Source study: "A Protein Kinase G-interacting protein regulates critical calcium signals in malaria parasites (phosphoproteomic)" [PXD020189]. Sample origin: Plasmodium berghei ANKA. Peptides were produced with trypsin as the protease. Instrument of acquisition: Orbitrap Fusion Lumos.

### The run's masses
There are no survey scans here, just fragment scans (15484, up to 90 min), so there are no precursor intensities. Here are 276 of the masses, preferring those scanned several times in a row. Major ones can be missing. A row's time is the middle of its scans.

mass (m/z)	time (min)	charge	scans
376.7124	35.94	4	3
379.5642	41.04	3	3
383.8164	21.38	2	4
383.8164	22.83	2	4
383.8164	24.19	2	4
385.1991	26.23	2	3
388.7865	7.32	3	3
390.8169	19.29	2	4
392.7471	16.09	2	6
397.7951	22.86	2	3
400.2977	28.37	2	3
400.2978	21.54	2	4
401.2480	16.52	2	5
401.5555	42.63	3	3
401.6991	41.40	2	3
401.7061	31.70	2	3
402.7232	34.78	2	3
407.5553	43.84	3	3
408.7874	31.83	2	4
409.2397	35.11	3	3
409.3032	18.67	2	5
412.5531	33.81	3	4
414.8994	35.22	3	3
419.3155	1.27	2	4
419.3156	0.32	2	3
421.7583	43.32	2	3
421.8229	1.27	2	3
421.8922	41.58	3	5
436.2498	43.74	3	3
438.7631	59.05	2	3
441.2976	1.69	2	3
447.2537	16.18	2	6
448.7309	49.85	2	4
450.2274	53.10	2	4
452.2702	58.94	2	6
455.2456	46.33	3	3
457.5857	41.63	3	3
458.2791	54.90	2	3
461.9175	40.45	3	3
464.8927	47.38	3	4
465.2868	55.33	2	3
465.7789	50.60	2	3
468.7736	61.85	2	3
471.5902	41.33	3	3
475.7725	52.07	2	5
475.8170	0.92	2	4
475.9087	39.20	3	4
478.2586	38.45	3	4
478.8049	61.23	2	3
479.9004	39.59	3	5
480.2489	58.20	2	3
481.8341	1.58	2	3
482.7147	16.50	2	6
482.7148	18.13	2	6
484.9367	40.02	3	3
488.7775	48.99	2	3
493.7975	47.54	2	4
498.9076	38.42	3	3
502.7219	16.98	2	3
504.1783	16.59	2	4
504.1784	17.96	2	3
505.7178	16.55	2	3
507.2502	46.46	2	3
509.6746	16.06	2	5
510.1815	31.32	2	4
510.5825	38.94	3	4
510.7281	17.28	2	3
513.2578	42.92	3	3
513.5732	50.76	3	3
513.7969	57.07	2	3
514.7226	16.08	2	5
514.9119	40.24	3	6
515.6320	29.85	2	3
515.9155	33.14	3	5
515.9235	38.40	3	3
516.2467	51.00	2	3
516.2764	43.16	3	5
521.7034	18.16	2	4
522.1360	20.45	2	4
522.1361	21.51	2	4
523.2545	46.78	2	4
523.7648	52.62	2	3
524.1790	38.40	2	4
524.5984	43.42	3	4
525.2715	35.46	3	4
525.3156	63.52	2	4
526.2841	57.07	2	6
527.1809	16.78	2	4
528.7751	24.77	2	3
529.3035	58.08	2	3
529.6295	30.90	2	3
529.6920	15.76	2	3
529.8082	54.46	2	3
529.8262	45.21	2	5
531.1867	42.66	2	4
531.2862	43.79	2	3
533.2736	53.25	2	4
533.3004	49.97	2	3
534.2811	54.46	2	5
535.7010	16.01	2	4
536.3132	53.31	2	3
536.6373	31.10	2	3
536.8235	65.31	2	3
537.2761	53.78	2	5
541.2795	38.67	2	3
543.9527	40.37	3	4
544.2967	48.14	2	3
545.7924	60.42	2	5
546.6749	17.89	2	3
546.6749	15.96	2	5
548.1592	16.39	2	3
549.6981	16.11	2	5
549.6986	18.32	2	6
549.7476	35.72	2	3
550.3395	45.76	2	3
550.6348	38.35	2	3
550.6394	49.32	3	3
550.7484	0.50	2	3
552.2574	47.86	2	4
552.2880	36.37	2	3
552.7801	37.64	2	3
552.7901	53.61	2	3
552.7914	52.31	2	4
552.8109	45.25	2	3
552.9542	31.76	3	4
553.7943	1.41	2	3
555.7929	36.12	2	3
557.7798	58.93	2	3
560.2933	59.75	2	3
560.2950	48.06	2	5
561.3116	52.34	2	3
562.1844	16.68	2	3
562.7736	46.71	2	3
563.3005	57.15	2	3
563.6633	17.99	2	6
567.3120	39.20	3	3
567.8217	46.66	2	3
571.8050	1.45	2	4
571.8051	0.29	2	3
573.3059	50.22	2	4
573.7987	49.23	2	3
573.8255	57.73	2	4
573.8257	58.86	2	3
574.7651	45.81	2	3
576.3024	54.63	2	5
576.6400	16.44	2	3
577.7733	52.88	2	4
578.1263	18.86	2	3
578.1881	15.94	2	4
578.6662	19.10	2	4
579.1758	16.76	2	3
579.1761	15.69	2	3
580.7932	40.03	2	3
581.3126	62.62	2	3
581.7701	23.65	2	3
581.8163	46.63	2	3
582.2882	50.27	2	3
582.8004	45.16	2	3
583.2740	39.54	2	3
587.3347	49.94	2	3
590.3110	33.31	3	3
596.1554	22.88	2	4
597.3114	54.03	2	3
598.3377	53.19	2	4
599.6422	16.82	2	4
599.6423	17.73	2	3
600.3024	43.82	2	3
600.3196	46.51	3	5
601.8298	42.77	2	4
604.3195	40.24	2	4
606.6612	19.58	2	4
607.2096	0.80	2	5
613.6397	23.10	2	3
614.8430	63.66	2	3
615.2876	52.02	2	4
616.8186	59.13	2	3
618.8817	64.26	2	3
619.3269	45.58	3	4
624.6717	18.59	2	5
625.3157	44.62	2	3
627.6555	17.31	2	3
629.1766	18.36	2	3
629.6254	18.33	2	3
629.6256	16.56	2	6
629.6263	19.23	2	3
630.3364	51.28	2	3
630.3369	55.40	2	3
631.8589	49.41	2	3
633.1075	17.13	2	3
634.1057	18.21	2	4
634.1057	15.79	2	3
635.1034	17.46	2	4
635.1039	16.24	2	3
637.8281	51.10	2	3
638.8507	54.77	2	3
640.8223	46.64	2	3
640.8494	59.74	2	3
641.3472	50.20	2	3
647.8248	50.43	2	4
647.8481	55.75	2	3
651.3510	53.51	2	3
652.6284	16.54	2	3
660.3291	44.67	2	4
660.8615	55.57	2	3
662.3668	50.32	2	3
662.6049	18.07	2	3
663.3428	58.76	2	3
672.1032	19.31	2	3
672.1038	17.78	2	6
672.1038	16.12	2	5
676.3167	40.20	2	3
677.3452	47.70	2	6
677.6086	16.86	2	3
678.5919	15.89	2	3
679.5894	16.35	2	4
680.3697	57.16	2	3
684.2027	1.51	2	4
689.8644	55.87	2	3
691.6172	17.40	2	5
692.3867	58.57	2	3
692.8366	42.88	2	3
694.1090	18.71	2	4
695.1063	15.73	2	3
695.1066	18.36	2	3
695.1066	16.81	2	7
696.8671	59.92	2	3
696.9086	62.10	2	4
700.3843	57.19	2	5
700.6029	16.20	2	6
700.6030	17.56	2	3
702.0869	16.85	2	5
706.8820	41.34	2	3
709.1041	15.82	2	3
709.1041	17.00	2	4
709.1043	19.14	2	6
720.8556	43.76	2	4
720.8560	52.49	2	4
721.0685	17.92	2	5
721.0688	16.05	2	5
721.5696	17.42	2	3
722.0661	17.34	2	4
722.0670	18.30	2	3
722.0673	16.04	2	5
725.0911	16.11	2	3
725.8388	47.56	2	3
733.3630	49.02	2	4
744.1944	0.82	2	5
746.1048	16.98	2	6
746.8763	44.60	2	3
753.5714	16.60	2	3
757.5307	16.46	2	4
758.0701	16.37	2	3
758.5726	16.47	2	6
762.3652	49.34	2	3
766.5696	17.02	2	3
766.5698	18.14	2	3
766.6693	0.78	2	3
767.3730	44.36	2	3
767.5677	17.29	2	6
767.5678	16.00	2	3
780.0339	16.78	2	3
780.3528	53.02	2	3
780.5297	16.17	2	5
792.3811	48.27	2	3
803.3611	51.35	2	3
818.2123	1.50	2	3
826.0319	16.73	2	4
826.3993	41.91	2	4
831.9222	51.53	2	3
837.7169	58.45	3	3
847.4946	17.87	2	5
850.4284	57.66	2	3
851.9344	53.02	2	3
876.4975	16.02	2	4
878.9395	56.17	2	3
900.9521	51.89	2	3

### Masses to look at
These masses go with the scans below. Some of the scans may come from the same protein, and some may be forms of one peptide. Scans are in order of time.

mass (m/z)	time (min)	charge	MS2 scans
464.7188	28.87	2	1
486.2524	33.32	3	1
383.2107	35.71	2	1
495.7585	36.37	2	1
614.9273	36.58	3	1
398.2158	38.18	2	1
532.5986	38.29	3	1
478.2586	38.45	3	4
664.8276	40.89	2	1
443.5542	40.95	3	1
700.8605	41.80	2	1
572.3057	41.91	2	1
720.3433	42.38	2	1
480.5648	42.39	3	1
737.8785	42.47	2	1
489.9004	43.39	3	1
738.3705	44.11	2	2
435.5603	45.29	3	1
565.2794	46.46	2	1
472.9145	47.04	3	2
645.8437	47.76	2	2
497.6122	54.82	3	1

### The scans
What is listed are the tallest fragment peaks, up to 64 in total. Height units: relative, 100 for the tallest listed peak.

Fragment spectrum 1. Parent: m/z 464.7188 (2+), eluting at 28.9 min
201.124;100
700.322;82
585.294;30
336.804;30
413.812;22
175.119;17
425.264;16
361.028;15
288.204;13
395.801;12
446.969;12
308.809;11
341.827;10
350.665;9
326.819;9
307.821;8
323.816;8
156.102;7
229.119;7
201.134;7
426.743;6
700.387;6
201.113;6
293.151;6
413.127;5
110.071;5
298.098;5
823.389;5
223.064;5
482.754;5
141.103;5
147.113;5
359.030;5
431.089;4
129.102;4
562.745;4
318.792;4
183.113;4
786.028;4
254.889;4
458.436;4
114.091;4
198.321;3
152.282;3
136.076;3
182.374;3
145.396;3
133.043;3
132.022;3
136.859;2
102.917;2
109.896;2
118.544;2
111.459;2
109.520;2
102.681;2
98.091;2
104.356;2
Peak assignments: 175.119 -> y1, 288.204 -> y2, 425.264 -> y3, 585.294 -> y4, 293.151 -> y4^2+, 700.322 -> y5, 350.665 -> y5^2+, 229.119 -> b2, 201.124 -> a2, 298.098 -> internal C(cam)H, 413.127 -> internal DC(cam)H, 110.071 -> immonium H, 133.043 -> immonium C(cam)
Match: DIDC(cam)HIR [0.98]
From: LCCL domain-containing protein (PBANKA_1035200, A0A509ANB6)

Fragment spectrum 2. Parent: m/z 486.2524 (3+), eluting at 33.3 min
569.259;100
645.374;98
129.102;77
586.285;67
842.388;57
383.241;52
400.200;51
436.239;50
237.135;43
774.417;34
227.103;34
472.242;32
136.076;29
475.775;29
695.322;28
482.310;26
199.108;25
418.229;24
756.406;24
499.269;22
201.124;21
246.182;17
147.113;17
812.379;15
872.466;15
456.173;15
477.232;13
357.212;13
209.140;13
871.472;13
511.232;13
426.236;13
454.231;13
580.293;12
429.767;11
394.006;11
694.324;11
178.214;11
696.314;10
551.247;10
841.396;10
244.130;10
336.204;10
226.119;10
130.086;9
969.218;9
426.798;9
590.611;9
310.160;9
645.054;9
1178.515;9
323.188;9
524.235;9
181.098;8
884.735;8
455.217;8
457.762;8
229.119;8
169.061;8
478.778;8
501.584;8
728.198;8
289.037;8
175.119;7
Peak assignments: 147.113 -> y1, 246.182 -> y2, 383.241 -> y3, 482.310 -> y4, 645.374 -> y5, 323.188 -> y5^2+, 774.417 -> y6, 871.472 -> y7, 436.239 -> y7^2+, 244.130 -> b2, 357.212 -> b3, 472.242 -> b4, 586.285 -> b5, 812.379 -> b7, 129.102 -> y1-H2O, 130.086 -> y1-NH3, 756.406 -> y6-H2O, 226.119 -> b2-H2O, 227.103 -> b2-NH3, 454.231 -> b4-H2O, 455.217 -> b4-NH3, 569.259 -> b5-NH3, 201.124 -> internal DI-CO, 209.140 -> internal VH-CO, 229.119 -> internal DI, 237.135 -> internal VH, 336.204 -> internal VHV, 400.200 -> internal YVH, 456.173 -> internal DNPE, 499.269 -> internal YVHV, 136.076 -> immonium Y
Match: KDIDNPEYVHVK [0.99]
From: LCCL domain-containing protein (PBANKA_1035200, A0A509ANB6)

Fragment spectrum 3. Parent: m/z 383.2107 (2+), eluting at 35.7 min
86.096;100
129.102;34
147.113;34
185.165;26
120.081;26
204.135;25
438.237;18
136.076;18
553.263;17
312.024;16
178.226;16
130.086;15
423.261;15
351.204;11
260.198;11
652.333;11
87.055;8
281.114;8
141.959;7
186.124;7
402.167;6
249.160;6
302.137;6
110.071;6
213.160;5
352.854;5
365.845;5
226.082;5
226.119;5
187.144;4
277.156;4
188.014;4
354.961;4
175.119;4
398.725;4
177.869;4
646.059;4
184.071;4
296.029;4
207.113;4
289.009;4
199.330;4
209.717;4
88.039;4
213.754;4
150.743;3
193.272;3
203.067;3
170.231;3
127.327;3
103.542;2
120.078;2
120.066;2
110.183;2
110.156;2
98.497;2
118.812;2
Peak assignments: 147.113 -> y1, 204.135 -> y2, 351.204 -> y3, 438.237 -> y4, 553.263 -> y5, 652.333 -> y6, 213.160 -> b2, 129.102 -> y1-H2O, 130.086 -> y1-NH3, 186.124 -> y2-H2O, 185.165 -> a2, 203.067 -> internal DS, 302.137 -> internal VDS, 86.096 -> immonium L/I, 88.039 -> immonium D, 120.081 -> immonium F
Match: IVDSFGK [0.99]
From: LCCL domain-containing protein (PBANKA_1035200, A0A509ANB6)

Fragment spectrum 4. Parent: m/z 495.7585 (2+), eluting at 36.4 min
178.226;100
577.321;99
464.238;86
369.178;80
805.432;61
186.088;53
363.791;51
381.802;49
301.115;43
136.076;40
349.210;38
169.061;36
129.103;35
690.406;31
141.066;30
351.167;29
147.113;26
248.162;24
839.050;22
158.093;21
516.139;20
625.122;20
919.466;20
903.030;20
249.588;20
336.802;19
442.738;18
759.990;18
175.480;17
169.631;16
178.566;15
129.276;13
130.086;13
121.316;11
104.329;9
Peak assignments: 147.113 -> y1, 248.162 -> y2, 349.210 -> y3, 464.238 -> y4, 577.321 -> y5, 690.406 -> y6, 805.432 -> y7, 186.088 -> b2, 301.115 -> b3, 129.103 -> y1-H2O, 130.086 -> y1-NH3, 169.061 -> b2-NH3, 158.093 -> a2
Match: ANDLIDTTK [0.99]
From: LCCL domain-containing protein (PBANKA_1035200, A0A509ANB6)

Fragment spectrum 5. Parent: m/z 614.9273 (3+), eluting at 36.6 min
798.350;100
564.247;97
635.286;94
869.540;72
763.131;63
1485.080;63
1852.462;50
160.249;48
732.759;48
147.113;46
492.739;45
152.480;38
Peak assignments: 147.113 -> y1, 564.247 -> y4, 635.286 -> y5, 798.350 -> y6
Match: AKFEYGM(ox)SDYAEC(cam)QK [0.90]
From: LCCL domain-containing protein (PBANKA_1035200, A0A509ANB6)

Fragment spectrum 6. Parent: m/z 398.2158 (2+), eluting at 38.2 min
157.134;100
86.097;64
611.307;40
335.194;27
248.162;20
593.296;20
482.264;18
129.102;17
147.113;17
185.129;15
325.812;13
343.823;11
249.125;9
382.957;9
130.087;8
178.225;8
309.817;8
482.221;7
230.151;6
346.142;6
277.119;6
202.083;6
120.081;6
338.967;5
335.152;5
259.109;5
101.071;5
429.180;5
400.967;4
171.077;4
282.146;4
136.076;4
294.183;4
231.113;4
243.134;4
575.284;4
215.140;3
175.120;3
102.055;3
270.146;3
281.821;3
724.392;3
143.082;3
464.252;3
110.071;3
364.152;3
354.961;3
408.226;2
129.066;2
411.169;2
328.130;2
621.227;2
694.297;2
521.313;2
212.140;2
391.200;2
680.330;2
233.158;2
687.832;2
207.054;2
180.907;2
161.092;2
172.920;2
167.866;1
Peak assignments: 147.113 -> y1, 248.162 -> y2, 335.194 -> y3, 482.264 -> y4, 611.307 -> y5, 724.392 -> y6, 185.129 -> b2, 129.102 -> y1-H2O, 130.087 -> y1-NH3, 230.151 -> y2-H2O, 464.252 -> y4-H2O, 593.296 -> y5-H2O, 157.134 -> a2, 215.140 -> internal IE-CO, 243.134 -> internal IE, 249.125 -> internal EF-CO, 259.109 -> internal EF-H2O, 277.119 -> internal EF, 346.142 -> internal EFS-H2O, 364.152 -> internal EFS, 86.097 -> immonium L/I, 102.055 -> immonium E, 120.081 -> immonium F
Match: AIEFSTK [0.99]
From: LCCL domain-containing protein (PBANKA_1035200, A0A509ANB6)

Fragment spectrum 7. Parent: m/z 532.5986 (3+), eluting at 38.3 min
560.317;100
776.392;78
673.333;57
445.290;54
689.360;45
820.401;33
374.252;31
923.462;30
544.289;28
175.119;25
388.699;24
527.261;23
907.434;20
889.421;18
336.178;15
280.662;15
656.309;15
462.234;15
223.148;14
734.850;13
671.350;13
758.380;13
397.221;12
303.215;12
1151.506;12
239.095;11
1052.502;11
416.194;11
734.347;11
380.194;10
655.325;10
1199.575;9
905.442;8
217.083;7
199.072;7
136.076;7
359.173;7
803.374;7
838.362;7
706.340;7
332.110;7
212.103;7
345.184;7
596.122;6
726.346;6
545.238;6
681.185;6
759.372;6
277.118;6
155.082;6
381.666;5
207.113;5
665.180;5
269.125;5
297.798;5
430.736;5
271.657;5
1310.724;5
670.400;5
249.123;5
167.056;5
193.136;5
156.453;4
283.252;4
Peak assignments: 175.119 -> y1, 303.215 -> y2, 374.252 -> y3, 445.290 -> y4, 223.148 -> y4^2+, 560.317 -> y5, 280.662 -> y5^2+, 689.360 -> y6, 345.184 -> y6^2+, 776.392 -> y7, 388.699 -> y7^2+, 923.462 -> y8, 462.234 -> y8^2+, 1052.502 -> y9, 1199.575 -> y10, 734.347 -> y13^2+, 397.221 -> b4, 544.289 -> b5, 673.333 -> b6, 820.401 -> b7, 907.434 -> b8, 1151.506 -> b10, 271.657 -> y5-H2O^2+, 671.350 -> y6-H2O, 336.178 -> y6-H2O^2+, 758.380 -> y7-H2O, 759.372 -> y7-NH3, 905.442 -> y8-H2O, 380.194 -> b4-NH3, 527.261 -> b5-NH3, 655.325 -> b6-H2O, 656.309 -> b6-NH3, 803.374 -> b7-NH3, 889.421 -> b8-H2O, 155.082 -> internal GP, 199.072 -> internal SE-H2O, 212.103 -> internal PN, 217.083 -> internal SE, 249.123 -> internal FE-CO, 269.125 -> internal GPN, 277.118 -> internal FE, 332.110 -> internal SED, 359.173 -> internal PNF, 416.194 -> internal GPNF, 734.850 -> y13^2+ M+1
Match: KGPNFEFSEDAAKR [0.99]
From: LCCL domain-containing protein (PBANKA_1035200, A0A509ANB6)

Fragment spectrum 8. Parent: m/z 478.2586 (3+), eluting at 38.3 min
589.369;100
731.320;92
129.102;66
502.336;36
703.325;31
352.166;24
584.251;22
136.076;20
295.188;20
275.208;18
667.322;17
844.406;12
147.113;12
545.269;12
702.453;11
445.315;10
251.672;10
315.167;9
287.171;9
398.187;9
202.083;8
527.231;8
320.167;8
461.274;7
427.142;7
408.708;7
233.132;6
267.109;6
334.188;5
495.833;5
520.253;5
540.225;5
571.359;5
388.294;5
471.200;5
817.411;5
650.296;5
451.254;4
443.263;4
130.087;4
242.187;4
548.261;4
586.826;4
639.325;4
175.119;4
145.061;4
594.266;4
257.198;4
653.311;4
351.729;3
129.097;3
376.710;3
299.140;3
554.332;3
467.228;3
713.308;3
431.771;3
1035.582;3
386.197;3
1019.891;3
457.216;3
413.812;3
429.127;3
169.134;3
Peak assignments: 147.113 -> y1, 275.208 -> y2, 388.294 -> y3, 445.315 -> y4, 502.336 -> y5, 251.672 -> y5^2+, 589.369 -> y6, 295.188 -> y6^2+, 702.453 -> y7, 351.729 -> y7^2+, 1035.582 -> y10, 586.826 -> y11^2+, 398.187 -> b3, 527.231 -> b4, 584.251 -> b5, 731.320 -> b6, 844.406 -> b7, 129.102 -> y1-H2O, 130.087 -> y1-NH3, 257.198 -> y2-H2O, 571.359 -> y6-H2O, 334.188 -> b3-CH4SO, 520.253 -> b5-CH4SO, 667.322 -> b6-CH4SO, 713.308 -> b6-H2O, 457.216 -> b8-H2O^2+, 233.132 -> a2, 703.325 -> a6, 145.061 -> internal SG, 202.083 -> internal SGG, 242.187 -> internal LK, 267.109 -> internal HE, 315.167 -> internal ISGG, 471.200 -> internal HEGF
Match: M(ox)LHEGFISGGLKK [0.99]
From: LCCL domain-containing protein (PBANKA_1035200, A0A509ANB6)

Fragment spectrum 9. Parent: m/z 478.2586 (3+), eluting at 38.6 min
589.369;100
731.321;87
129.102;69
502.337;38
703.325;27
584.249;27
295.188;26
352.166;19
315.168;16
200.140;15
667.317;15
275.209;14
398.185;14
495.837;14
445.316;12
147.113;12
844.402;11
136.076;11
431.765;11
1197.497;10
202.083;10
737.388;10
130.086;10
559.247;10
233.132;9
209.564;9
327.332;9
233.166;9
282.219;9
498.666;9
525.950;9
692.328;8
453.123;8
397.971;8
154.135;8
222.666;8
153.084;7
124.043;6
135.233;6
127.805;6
Same precursor as scan 8 and at about the same time. Recurring here: that scan's b6, b7, y1, y2, y4, y5, y6 and y6^2+.
Peak assignments: 147.113 -> y1, 275.209 -> y2, 445.316 -> y4, 502.337 -> y5, 589.369 -> y6, 295.188 -> y6^2+, 398.185 -> b3, 584.249 -> b5, 731.321 -> b6, 844.402 -> b7, 129.102 -> y1-H2O, 130.086 -> y1-NH3, 667.317 -> b6-CH4SO, 233.132 -> a2, 703.325 -> a6, 202.083 -> internal SGG, 315.168 -> internal ISGG
Match: M(ox)LHEGFISGGLKK [0.99]
From: LCCL domain-containing protein (PBANKA_1035200, A0A509ANB6)

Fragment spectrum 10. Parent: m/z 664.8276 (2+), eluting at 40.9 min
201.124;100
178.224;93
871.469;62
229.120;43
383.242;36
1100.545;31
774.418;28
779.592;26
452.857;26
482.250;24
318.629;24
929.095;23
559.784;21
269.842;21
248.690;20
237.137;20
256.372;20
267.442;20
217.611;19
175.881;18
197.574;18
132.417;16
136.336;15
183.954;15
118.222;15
Compared with scan 2, this peptide measures about 128.09 Da lighter. Recurring here: that scan's y3, y6 and y7. Moved by the same mass: scan 2's b3 to 229.120 (b2 here).
Peak assignments: 383.242 -> y3, 774.418 -> y6, 871.469 -> y7, 1100.545 -> y9, 229.120 -> b2, 201.124 -> a2
Match: DIDNPEYVHVK [0.90]
From: LCCL domain-containing protein (PBANKA_1035200, A0A509ANB6)

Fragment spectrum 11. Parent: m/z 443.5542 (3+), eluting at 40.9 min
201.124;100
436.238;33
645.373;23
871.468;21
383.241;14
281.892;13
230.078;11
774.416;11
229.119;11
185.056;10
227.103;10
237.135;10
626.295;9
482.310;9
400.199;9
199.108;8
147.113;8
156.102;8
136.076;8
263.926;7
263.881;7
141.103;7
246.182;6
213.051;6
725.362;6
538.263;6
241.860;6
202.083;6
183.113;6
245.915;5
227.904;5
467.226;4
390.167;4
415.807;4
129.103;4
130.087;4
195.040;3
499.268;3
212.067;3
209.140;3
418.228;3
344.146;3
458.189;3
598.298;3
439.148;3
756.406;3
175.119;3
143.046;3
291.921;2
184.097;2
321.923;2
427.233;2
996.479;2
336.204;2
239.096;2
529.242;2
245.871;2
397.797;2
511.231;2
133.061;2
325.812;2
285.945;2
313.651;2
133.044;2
The same neutral mass as scan 10, in a different charge state and at about the same time. Shared peaks include scan 10's b2, y3, y6 and y7.
Peak assignments: 147.113 -> y1, 246.182 -> y2, 383.241 -> y3, 482.310 -> y4, 645.373 -> y5, 774.416 -> y6, 871.468 -> y7, 436.238 -> y7^2+, 229.119 -> b2, 344.146 -> b3, 458.189 -> b4, 129.103 -> y1-H2O, 130.087 -> y1-NH3, 756.406 -> y6-H2O, 427.233 -> y7-H2O^2+, 201.124 -> a2, 199.108 -> internal PE-CO, 202.083 -> internal DN-CO, 209.140 -> internal VH-CO, 227.103 -> internal PE, 230.078 -> internal DN, 237.135 -> internal VH, 336.204 -> internal VHV, 390.167 -> internal PEY, 400.199 -> internal YVH, 499.268 -> internal YVHV, 529.242 -> internal EYVH, 626.295 -> internal PEYVH, 725.362 -> internal PEYVHV, 136.076 -> immonium Y
Match: DIDNPEYVHVK [0.99]
From: LCCL domain-containing protein (PBANKA_1035200, A0A509ANB6)

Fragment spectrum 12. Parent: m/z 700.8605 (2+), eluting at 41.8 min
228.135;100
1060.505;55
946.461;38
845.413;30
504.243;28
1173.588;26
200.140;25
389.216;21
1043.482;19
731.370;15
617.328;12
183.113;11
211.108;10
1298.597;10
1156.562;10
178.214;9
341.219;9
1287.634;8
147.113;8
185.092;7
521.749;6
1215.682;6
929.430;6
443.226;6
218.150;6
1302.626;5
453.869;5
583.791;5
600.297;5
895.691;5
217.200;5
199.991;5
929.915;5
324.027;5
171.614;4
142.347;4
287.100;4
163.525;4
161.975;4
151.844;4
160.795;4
Peak assignments: 147.113 -> y1, 218.150 -> y2, 389.216 -> y4, 504.243 -> y5, 617.328 -> y6, 731.370 -> y7, 845.413 -> y8, 946.461 -> y9, 1060.505 -> y10, 1173.588 -> y11, 1287.634 -> y12, 228.135 -> b2, 341.219 -> b3, 600.297 -> y6-NH3, 929.430 -> y9-NH3, 1043.482 -> y10-NH3, 521.749 -> y10-H2O^2+, 1156.562 -> y11-NH3, 211.108 -> b2-NH3, 200.140 -> a2, 287.100 -> internal DGN, 443.226 -> internal NINT
Match: ININTNNIDGNAK [0.99]
From: LCCL domain-containing protein (PBANKA_1035200, A0A509ANB6)

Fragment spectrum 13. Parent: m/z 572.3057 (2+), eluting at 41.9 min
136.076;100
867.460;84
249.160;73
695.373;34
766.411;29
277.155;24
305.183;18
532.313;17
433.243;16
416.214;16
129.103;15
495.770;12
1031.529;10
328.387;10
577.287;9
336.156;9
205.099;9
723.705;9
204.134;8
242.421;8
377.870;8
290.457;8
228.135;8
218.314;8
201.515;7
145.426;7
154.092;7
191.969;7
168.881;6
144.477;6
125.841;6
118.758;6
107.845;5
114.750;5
Peak assignments: 204.134 -> y2, 305.183 -> y3, 433.243 -> y4, 532.313 -> y5, 695.373 -> y6, 766.411 -> y7, 867.460 -> y8, 277.155 -> b2, 129.103 -> y1-H2O, 416.214 -> y4-NH3, 249.160 -> a2, 228.135 -> internal VQ, 336.156 -> internal YTA, 136.076 -> immonium Y
Match: LYTAYVQTGK [0.99]
From: LCCL domain-containing protein (PBANKA_1035200, A0A509ANB6)

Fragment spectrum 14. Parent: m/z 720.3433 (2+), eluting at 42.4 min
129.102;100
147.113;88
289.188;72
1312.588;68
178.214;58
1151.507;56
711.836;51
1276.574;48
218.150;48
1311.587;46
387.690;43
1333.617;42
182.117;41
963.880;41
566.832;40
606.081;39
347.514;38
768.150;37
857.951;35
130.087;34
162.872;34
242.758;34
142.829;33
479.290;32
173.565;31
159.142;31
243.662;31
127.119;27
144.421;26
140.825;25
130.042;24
Against scan 7, the neutral mass is about 156.10 Da lighter. Shared peaks include scan 7's b10. Moved by the same mass: that scan's y2 to 147.113 (y1 here), y3 to 218.150 (y2 here), y4 to 289.188 (y3 here).
Peak assignments: 147.113 -> y1, 218.150 -> y2, 289.188 -> y3, 1311.587 -> y12, 1151.507 -> b10, 129.102 -> y1-H2O, 130.087 -> y1-NH3, 711.836 -> precursor-NH3^2+, 1312.588 -> y12 M+1
Match: KGPNFEFSEDAAK [0.90]
From: LCCL domain-containing protein (PBANKA_1035200, A0A509ANB6)

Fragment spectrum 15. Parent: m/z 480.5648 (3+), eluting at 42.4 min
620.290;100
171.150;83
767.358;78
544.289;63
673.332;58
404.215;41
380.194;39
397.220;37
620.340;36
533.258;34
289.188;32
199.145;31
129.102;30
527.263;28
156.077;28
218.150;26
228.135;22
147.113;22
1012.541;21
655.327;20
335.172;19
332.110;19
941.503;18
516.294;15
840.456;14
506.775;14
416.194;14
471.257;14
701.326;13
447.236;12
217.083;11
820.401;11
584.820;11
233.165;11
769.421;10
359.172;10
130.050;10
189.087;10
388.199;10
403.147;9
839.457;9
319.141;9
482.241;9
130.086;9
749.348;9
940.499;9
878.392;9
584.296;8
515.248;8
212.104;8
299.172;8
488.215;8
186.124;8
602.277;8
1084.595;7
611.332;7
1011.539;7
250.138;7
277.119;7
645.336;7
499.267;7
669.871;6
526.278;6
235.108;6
Same neutral mass as scan 14, at another charge and at about the same time. Shared peaks include scan 14's y1, y2 and y3.
Peak assignments: 147.113 -> y1, 218.150 -> y2, 289.188 -> y3, 404.215 -> y4, 533.258 -> y5, 620.290 -> y6, 767.358 -> y7, 186.124 -> b2, 397.220 -> b4, 544.289 -> b5, 673.332 -> b6, 820.401 -> b7, 129.102 -> y1-H2O, 130.086 -> y1-NH3, 515.248 -> y5-H2O, 602.277 -> y6-H2O, 749.348 -> y7-H2O, 878.392 -> y8-H2O, 380.194 -> b4-NH3, 526.278 -> b5-H2O, 527.263 -> b5-NH3, 655.327 -> b6-H2O, 516.294 -> a5, 645.336 -> a6, 189.087 -> internal SE-CO, 212.104 -> internal PN, 217.083 -> internal SE, 235.108 -> internal FS, 277.119 -> internal FE, 332.110 -> internal SED, 359.172 -> internal PNF, 403.147 -> internal SEDA, 416.194 -> internal GPNF, 488.215 -> internal PNFE
Match: KGPNFEFSEDAAK [0.99]
From: LCCL domain-containing protein (PBANKA_1035200, A0A509ANB6)
Another precursor seems to contribute: VVAGVATALAHKYH/3 at m/z 479.60, with 156.077 -> y1, 199.145 -> b2, 319.141 -> y2, 447.236 -> y3, 584.296 -> y4, 839.457 -> y7, 940.499 -> y8, 1011.539 -> y9

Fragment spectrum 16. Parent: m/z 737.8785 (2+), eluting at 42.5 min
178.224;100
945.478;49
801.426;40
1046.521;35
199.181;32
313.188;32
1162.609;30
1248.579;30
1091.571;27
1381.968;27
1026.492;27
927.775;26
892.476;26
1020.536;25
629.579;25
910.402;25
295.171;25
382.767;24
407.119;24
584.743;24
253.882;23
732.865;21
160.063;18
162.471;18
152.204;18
Peak assignments: 801.426 -> y8, 945.478 -> y10, 1046.521 -> y11, 1248.579 -> y13, 199.181 -> a2
Match: LLDSTGSPTSNGIGR [0.90]
From: LCCL domain-containing protein (PBANKA_1035200, A0A509ANB6)

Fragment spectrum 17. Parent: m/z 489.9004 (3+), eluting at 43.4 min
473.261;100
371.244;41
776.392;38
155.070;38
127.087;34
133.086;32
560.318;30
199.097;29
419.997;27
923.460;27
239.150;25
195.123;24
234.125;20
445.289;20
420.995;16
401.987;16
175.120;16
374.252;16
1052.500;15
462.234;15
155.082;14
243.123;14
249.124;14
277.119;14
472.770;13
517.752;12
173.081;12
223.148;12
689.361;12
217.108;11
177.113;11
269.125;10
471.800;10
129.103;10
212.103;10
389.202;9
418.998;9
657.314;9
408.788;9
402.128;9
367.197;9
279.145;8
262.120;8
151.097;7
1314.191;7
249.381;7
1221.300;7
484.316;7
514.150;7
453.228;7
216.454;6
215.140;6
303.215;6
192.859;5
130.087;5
Relative to scan 7, the neutral mass is about 128.09 Da lighter. The peaks in common include that scan's y4, y4^2+, y5, y6, y7, y8, y8^2+ and y9. Moved by the same mass: that scan's b4 to 269.125 (b3 here).
Peak assignments: 175.120 -> y1, 303.215 -> y2, 374.252 -> y3, 445.289 -> y4, 223.148 -> y4^2+, 560.318 -> y5, 689.361 -> y6, 776.392 -> y7, 923.460 -> y8, 462.234 -> y8^2+, 1052.500 -> y9, 657.314 -> y11^2+, 155.082 -> b2, 269.125 -> b3, 453.228 -> y8-H2O^2+, 517.752 -> y9-H2O^2+, 127.087 -> a2
Match: GPNFEFSEDAAKR [0.99]
From: LCCL domain-containing protein (PBANKA_1035200, A0A509ANB6)

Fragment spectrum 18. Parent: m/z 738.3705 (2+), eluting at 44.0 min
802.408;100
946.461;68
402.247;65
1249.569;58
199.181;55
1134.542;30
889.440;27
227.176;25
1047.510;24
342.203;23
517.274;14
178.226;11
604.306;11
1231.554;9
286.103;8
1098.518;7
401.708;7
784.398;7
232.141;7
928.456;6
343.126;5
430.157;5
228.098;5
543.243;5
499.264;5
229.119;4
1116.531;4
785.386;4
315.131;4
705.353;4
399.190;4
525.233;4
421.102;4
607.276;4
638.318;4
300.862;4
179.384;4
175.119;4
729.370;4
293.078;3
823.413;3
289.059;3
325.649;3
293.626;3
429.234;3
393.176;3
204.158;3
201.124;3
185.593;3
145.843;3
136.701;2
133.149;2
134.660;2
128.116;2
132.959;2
Relative to scan 16, the neutral mass is about 0.98 Da heavier. Moved by the same mass: scan 16's y8 to 802.408, y10 to 946.461, y11 to 1047.510, y13 to 1249.569.
Peak assignments: 175.119 -> y1, 232.141 -> y2, 402.247 -> y4, 517.274 -> y5, 604.306 -> y6, 705.353 -> y7, 802.408 -> y8, 401.708 -> y8^2+, 889.440 -> y9, 946.461 -> y10, 1047.510 -> y11, 1134.542 -> y12, 1249.569 -> y13, 227.176 -> b2, 342.203 -> b3, 429.234 -> b4, 784.398 -> y8-H2O, 785.386 -> y8-NH3, 928.456 -> y10-H2O, 1116.531 -> y12-H2O, 1231.554 -> y13-H2O, 199.181 -> a2, 729.370 -> precursor-H2O^2+, 201.124 -> internal LD-CO, 229.119 -> internal LD
Match: LLDSTGSPTSN(deam)GIGR [0.99]
From: LCCL domain-containing protein (PBANKA_1035200, A0A509ANB6)

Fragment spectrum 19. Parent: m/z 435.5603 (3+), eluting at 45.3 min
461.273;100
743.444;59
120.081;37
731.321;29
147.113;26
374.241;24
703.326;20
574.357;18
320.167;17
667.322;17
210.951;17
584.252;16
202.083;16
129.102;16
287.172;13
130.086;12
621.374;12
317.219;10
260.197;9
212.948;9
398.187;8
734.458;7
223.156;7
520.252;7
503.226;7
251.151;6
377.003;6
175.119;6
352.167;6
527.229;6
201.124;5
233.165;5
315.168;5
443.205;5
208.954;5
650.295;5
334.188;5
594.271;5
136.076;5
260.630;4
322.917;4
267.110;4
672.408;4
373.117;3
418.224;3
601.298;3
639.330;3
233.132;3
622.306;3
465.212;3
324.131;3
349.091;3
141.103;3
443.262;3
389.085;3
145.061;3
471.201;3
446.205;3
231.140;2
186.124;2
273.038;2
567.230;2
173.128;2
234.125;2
Compared with scan 8, the neutral mass is about 128.09 Da lighter. The peaks in common include scan 8's b3, b4, b5, b6 and y1. Moved by the same mass, divided by the ion's charge: that scan's y3 to 260.197 (y2 here), y4 to 317.219 (y3 here), y5 to 374.241 (y4 here), y6 to 461.273 (y5 here), y6^2+ to 231.140 (y5^2+ here).
Peak assignments: 147.113 -> y1, 260.197 -> y2, 317.219 -> y3, 374.241 -> y4, 461.273 -> y5, 231.140 -> y5^2+, 574.357 -> y6, 398.187 -> b3, 527.229 -> b4, 584.252 -> b5, 731.321 -> b6, 129.102 -> y1-H2O, 130.086 -> y1-NH3, 443.262 -> y5-H2O, 334.188 -> b3-CH4SO, 520.252 -> b5-CH4SO, 667.322 -> b6-CH4SO, 233.132 -> a2, 703.326 -> a6, 145.061 -> internal SG, 173.128 -> internal IS-CO, 201.124 -> internal IS, 202.083 -> internal SGG, 223.156 -> internal LH-CO, 251.151 -> internal LH, 267.110 -> internal HE, 315.168 -> internal ISGG, 324.131 -> internal HEG, 471.201 -> internal HEGF, 120.081 -> immonium F
Match: M(ox)LHEGFISGGLK [0.98]
From: LCCL domain-containing protein (PBANKA_1035200, A0A509ANB6)

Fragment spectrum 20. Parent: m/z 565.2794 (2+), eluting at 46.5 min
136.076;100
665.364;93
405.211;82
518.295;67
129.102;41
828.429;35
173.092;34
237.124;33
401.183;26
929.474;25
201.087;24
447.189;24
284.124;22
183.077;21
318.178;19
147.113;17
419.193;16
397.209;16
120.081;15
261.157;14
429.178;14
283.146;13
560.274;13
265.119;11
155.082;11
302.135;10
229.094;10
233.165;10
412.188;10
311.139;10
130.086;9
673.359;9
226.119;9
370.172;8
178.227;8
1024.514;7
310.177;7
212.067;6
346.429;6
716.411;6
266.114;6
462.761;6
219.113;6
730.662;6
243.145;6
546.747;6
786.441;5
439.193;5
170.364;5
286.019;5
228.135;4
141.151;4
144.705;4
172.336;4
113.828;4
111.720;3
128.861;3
Peak assignments: 147.113 -> y1, 261.157 -> y2, 318.178 -> y3, 405.211 -> y4, 518.295 -> y5, 665.364 -> y6, 828.429 -> y7, 929.474 -> y8, 201.087 -> b2, 302.135 -> b3, 129.102 -> y1-H2O, 130.086 -> y1-NH3, 243.145 -> y2-H2O, 183.077 -> b2-H2O, 284.124 -> b3-H2O, 447.189 -> b4-H2O, 173.092 -> a2, 237.124 -> internal TY-CO, 265.119 -> internal TY, 283.146 -> internal YF-CO, 311.139 -> internal YF, 412.188 -> internal TYF, 120.081 -> immonium F, 136.076 -> immonium Y
Match: EATYFLSGNK [0.99]
From: LCCL domain-containing protein (PBANKA_1035200, A0A509ANB6)
Another precursor seems to contribute: NNNLLYSYK/2 at m/z 564.79, with 229.094 -> b2, 310.177 -> y2, 397.209 -> y3, 560.274 -> y4, 673.359 -> y5, 786.441 -> y6

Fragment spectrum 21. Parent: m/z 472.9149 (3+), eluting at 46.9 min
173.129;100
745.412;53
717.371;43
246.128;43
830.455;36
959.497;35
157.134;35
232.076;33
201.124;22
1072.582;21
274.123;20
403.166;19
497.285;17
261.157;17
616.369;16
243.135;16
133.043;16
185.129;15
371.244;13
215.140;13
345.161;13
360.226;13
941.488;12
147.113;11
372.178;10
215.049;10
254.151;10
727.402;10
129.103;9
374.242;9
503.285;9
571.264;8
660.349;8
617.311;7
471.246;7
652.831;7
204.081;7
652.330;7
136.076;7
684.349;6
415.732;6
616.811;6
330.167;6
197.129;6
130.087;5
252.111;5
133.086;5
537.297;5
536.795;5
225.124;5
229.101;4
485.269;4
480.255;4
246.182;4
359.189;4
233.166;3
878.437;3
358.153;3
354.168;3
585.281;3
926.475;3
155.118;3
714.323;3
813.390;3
Peak assignments: 147.113 -> y1, 246.182 -> y2, 360.226 -> y3, 497.285 -> y4, 660.349 -> y5, 717.371 -> y6, 359.189 -> y6^2+, 830.455 -> y7, 415.732 -> y7^2+, 959.497 -> y8, 480.255 -> y8^2+, 1072.582 -> y9, 536.795 -> y9^2+, 616.811 -> y10^2+, 652.330 -> y11^2+, 185.129 -> b2, 345.161 -> b3, 129.103 -> y1-H2O, 130.087 -> y1-NH3, 941.488 -> y8-H2O, 471.246 -> y8-H2O^2+, 157.134 -> a2, 358.153 -> internal GYH, 403.166 -> internal C(cam)LE, 133.043 -> immonium C(cam), 136.076 -> immonium Y, 537.297 -> y9^2+ M+1, 617.311 -> y10^2+ M+1, 652.831 -> y11^2+ M+1
Match: IAC(cam)LELGYHNVK [0.99]
From: LCCL domain-containing protein (PBANKA_1035200, A0A509ANB6)

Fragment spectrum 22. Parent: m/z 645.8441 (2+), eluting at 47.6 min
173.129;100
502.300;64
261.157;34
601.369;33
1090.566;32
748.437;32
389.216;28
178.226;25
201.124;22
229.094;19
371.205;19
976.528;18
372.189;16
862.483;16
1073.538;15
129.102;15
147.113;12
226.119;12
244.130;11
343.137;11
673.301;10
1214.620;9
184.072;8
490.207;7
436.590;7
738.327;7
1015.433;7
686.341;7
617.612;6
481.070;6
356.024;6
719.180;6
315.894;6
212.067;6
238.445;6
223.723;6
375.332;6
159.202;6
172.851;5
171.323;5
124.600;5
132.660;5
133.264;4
Peak assignments: 147.113 -> y1, 261.157 -> y2, 389.216 -> y3, 502.300 -> y4, 601.369 -> y5, 748.437 -> y6, 862.483 -> y7, 976.528 -> y8, 1090.566 -> y9, 201.124 -> b2, 129.102 -> y1-H2O, 244.130 -> y2-NH3, 371.205 -> y3-H2O, 372.189 -> y3-NH3, 1073.538 -> y9-NH3, 673.301 -> b6-NH3, 173.129 -> a2, 229.094 -> internal NN, 343.137 -> internal NNN, 490.207 -> internal NNNF
Match: SLNNNFVLQNK [0.99]
From: LCCL domain-containing protein (PBANKA_1035200, A0A509ANB6)

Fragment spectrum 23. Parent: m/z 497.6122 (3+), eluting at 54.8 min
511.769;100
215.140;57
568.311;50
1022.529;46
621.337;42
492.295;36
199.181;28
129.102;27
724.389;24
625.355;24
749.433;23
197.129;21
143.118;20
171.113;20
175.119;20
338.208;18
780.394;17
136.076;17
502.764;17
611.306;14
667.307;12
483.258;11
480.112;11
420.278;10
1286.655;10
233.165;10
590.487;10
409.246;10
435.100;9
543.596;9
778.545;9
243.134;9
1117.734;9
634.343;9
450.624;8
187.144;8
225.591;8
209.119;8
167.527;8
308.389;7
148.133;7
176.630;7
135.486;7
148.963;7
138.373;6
Peak assignments: 175.119 -> y1, 492.295 -> y4, 621.337 -> y5, 749.433 -> y6, 483.258 -> y8^2+, 1022.529 -> y9, 511.769 -> y9^2+, 568.311 -> y10^2+, 243.134 -> b2, 502.764 -> y9-H2O^2+, 338.208 -> b3-H2O, 724.389 -> b7-H2O, 215.140 -> a2, 143.118 -> internal IG-CO, 171.113 -> internal IG
Match: EIIIGSEKEGLFR [0.99]
From: LCCL domain-containing protein (PBANKA_1035200, A0A509ANB6)

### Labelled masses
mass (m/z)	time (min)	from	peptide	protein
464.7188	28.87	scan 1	DIDC(cam)HIR	LCCL domain-containing protein (A0A509ANB6)
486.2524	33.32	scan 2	KDIDNPEYVHVK	LCCL domain-containing protein (A0A509ANB6)
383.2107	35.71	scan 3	IVDSFGK	LCCL domain-containing protein (A0A509ANB6)
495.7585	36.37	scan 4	ANDLIDTTK	LCCL domain-containing protein (A0A509ANB6)
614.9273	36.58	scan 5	AKFEYGM(ox)SDYAEC(cam)QK	LCCL domain-containing protein (A0A509ANB6)
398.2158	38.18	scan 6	AIEFSTK	LCCL domain-containing protein (A0A509ANB6)
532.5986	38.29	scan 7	KGPNFEFSEDAAKR	LCCL domain-containing protein (A0A509ANB6)
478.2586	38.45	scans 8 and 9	M(ox)LHEGFISGGLKK	LCCL domain-containing protein (A0A509ANB6)
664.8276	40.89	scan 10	DIDNPEYVHVK	LCCL domain-containing protein (A0A509ANB6)
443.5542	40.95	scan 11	DIDNPEYVHVK	LCCL domain-containing protein (A0A509ANB6)
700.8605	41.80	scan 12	ININTNNIDGNAK	LCCL domain-containing protein (A0A509ANB6)
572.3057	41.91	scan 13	LYTAYVQTGK	LCCL domain-containing protein (A0A509ANB6)
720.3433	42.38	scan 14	KGPNFEFSEDAAK	LCCL domain-containing protein (A0A509ANB6)
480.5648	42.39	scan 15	KGPNFEFSEDAAK	LCCL domain-containing protein (A0A509ANB6)
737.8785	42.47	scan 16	LLDSTGSPTSNGIGR	LCCL domain-containing protein (A0A509ANB6)
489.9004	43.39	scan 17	GPNFEFSEDAAKR	LCCL domain-containing protein (A0A509ANB6)
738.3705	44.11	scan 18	LLDSTGSPTSN(deam)GIGR	LCCL domain-containing protein (A0A509ANB6)
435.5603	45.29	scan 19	M(ox)LHEGFISGGLK	LCCL domain-containing protein (A0A509ANB6)
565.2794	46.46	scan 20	EATYFLSGNK	LCCL domain-containing protein (A0A509ANB6)
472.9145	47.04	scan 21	IAC(cam)LELGYHNVK	LCCL domain-containing protein (A0A509ANB6)
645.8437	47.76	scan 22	SLNNNFVLQNK	LCCL domain-containing protein (A0A509ANB6)
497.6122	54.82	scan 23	EIIIGSEKEGLFR	LCCL domain-containing protein (A0A509ANB6)

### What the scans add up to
- Scans 1, 2, 3, 4, 5, 6, 7, 8, 9, 10, 11, 12, 13, 14, 15, 16, 17, 18, 19, 20, 21, 22 and 23: 19 peptides of LCCL domain-containing protein (PBANKA_1035200, A0A509ANB6). These scans cover residues 28-42, 82-94, 101-112, 151-170, 196-208, 266-305, 377-383, 411-417, 438-451, 536-550 and 574-585 of its 1304 residues.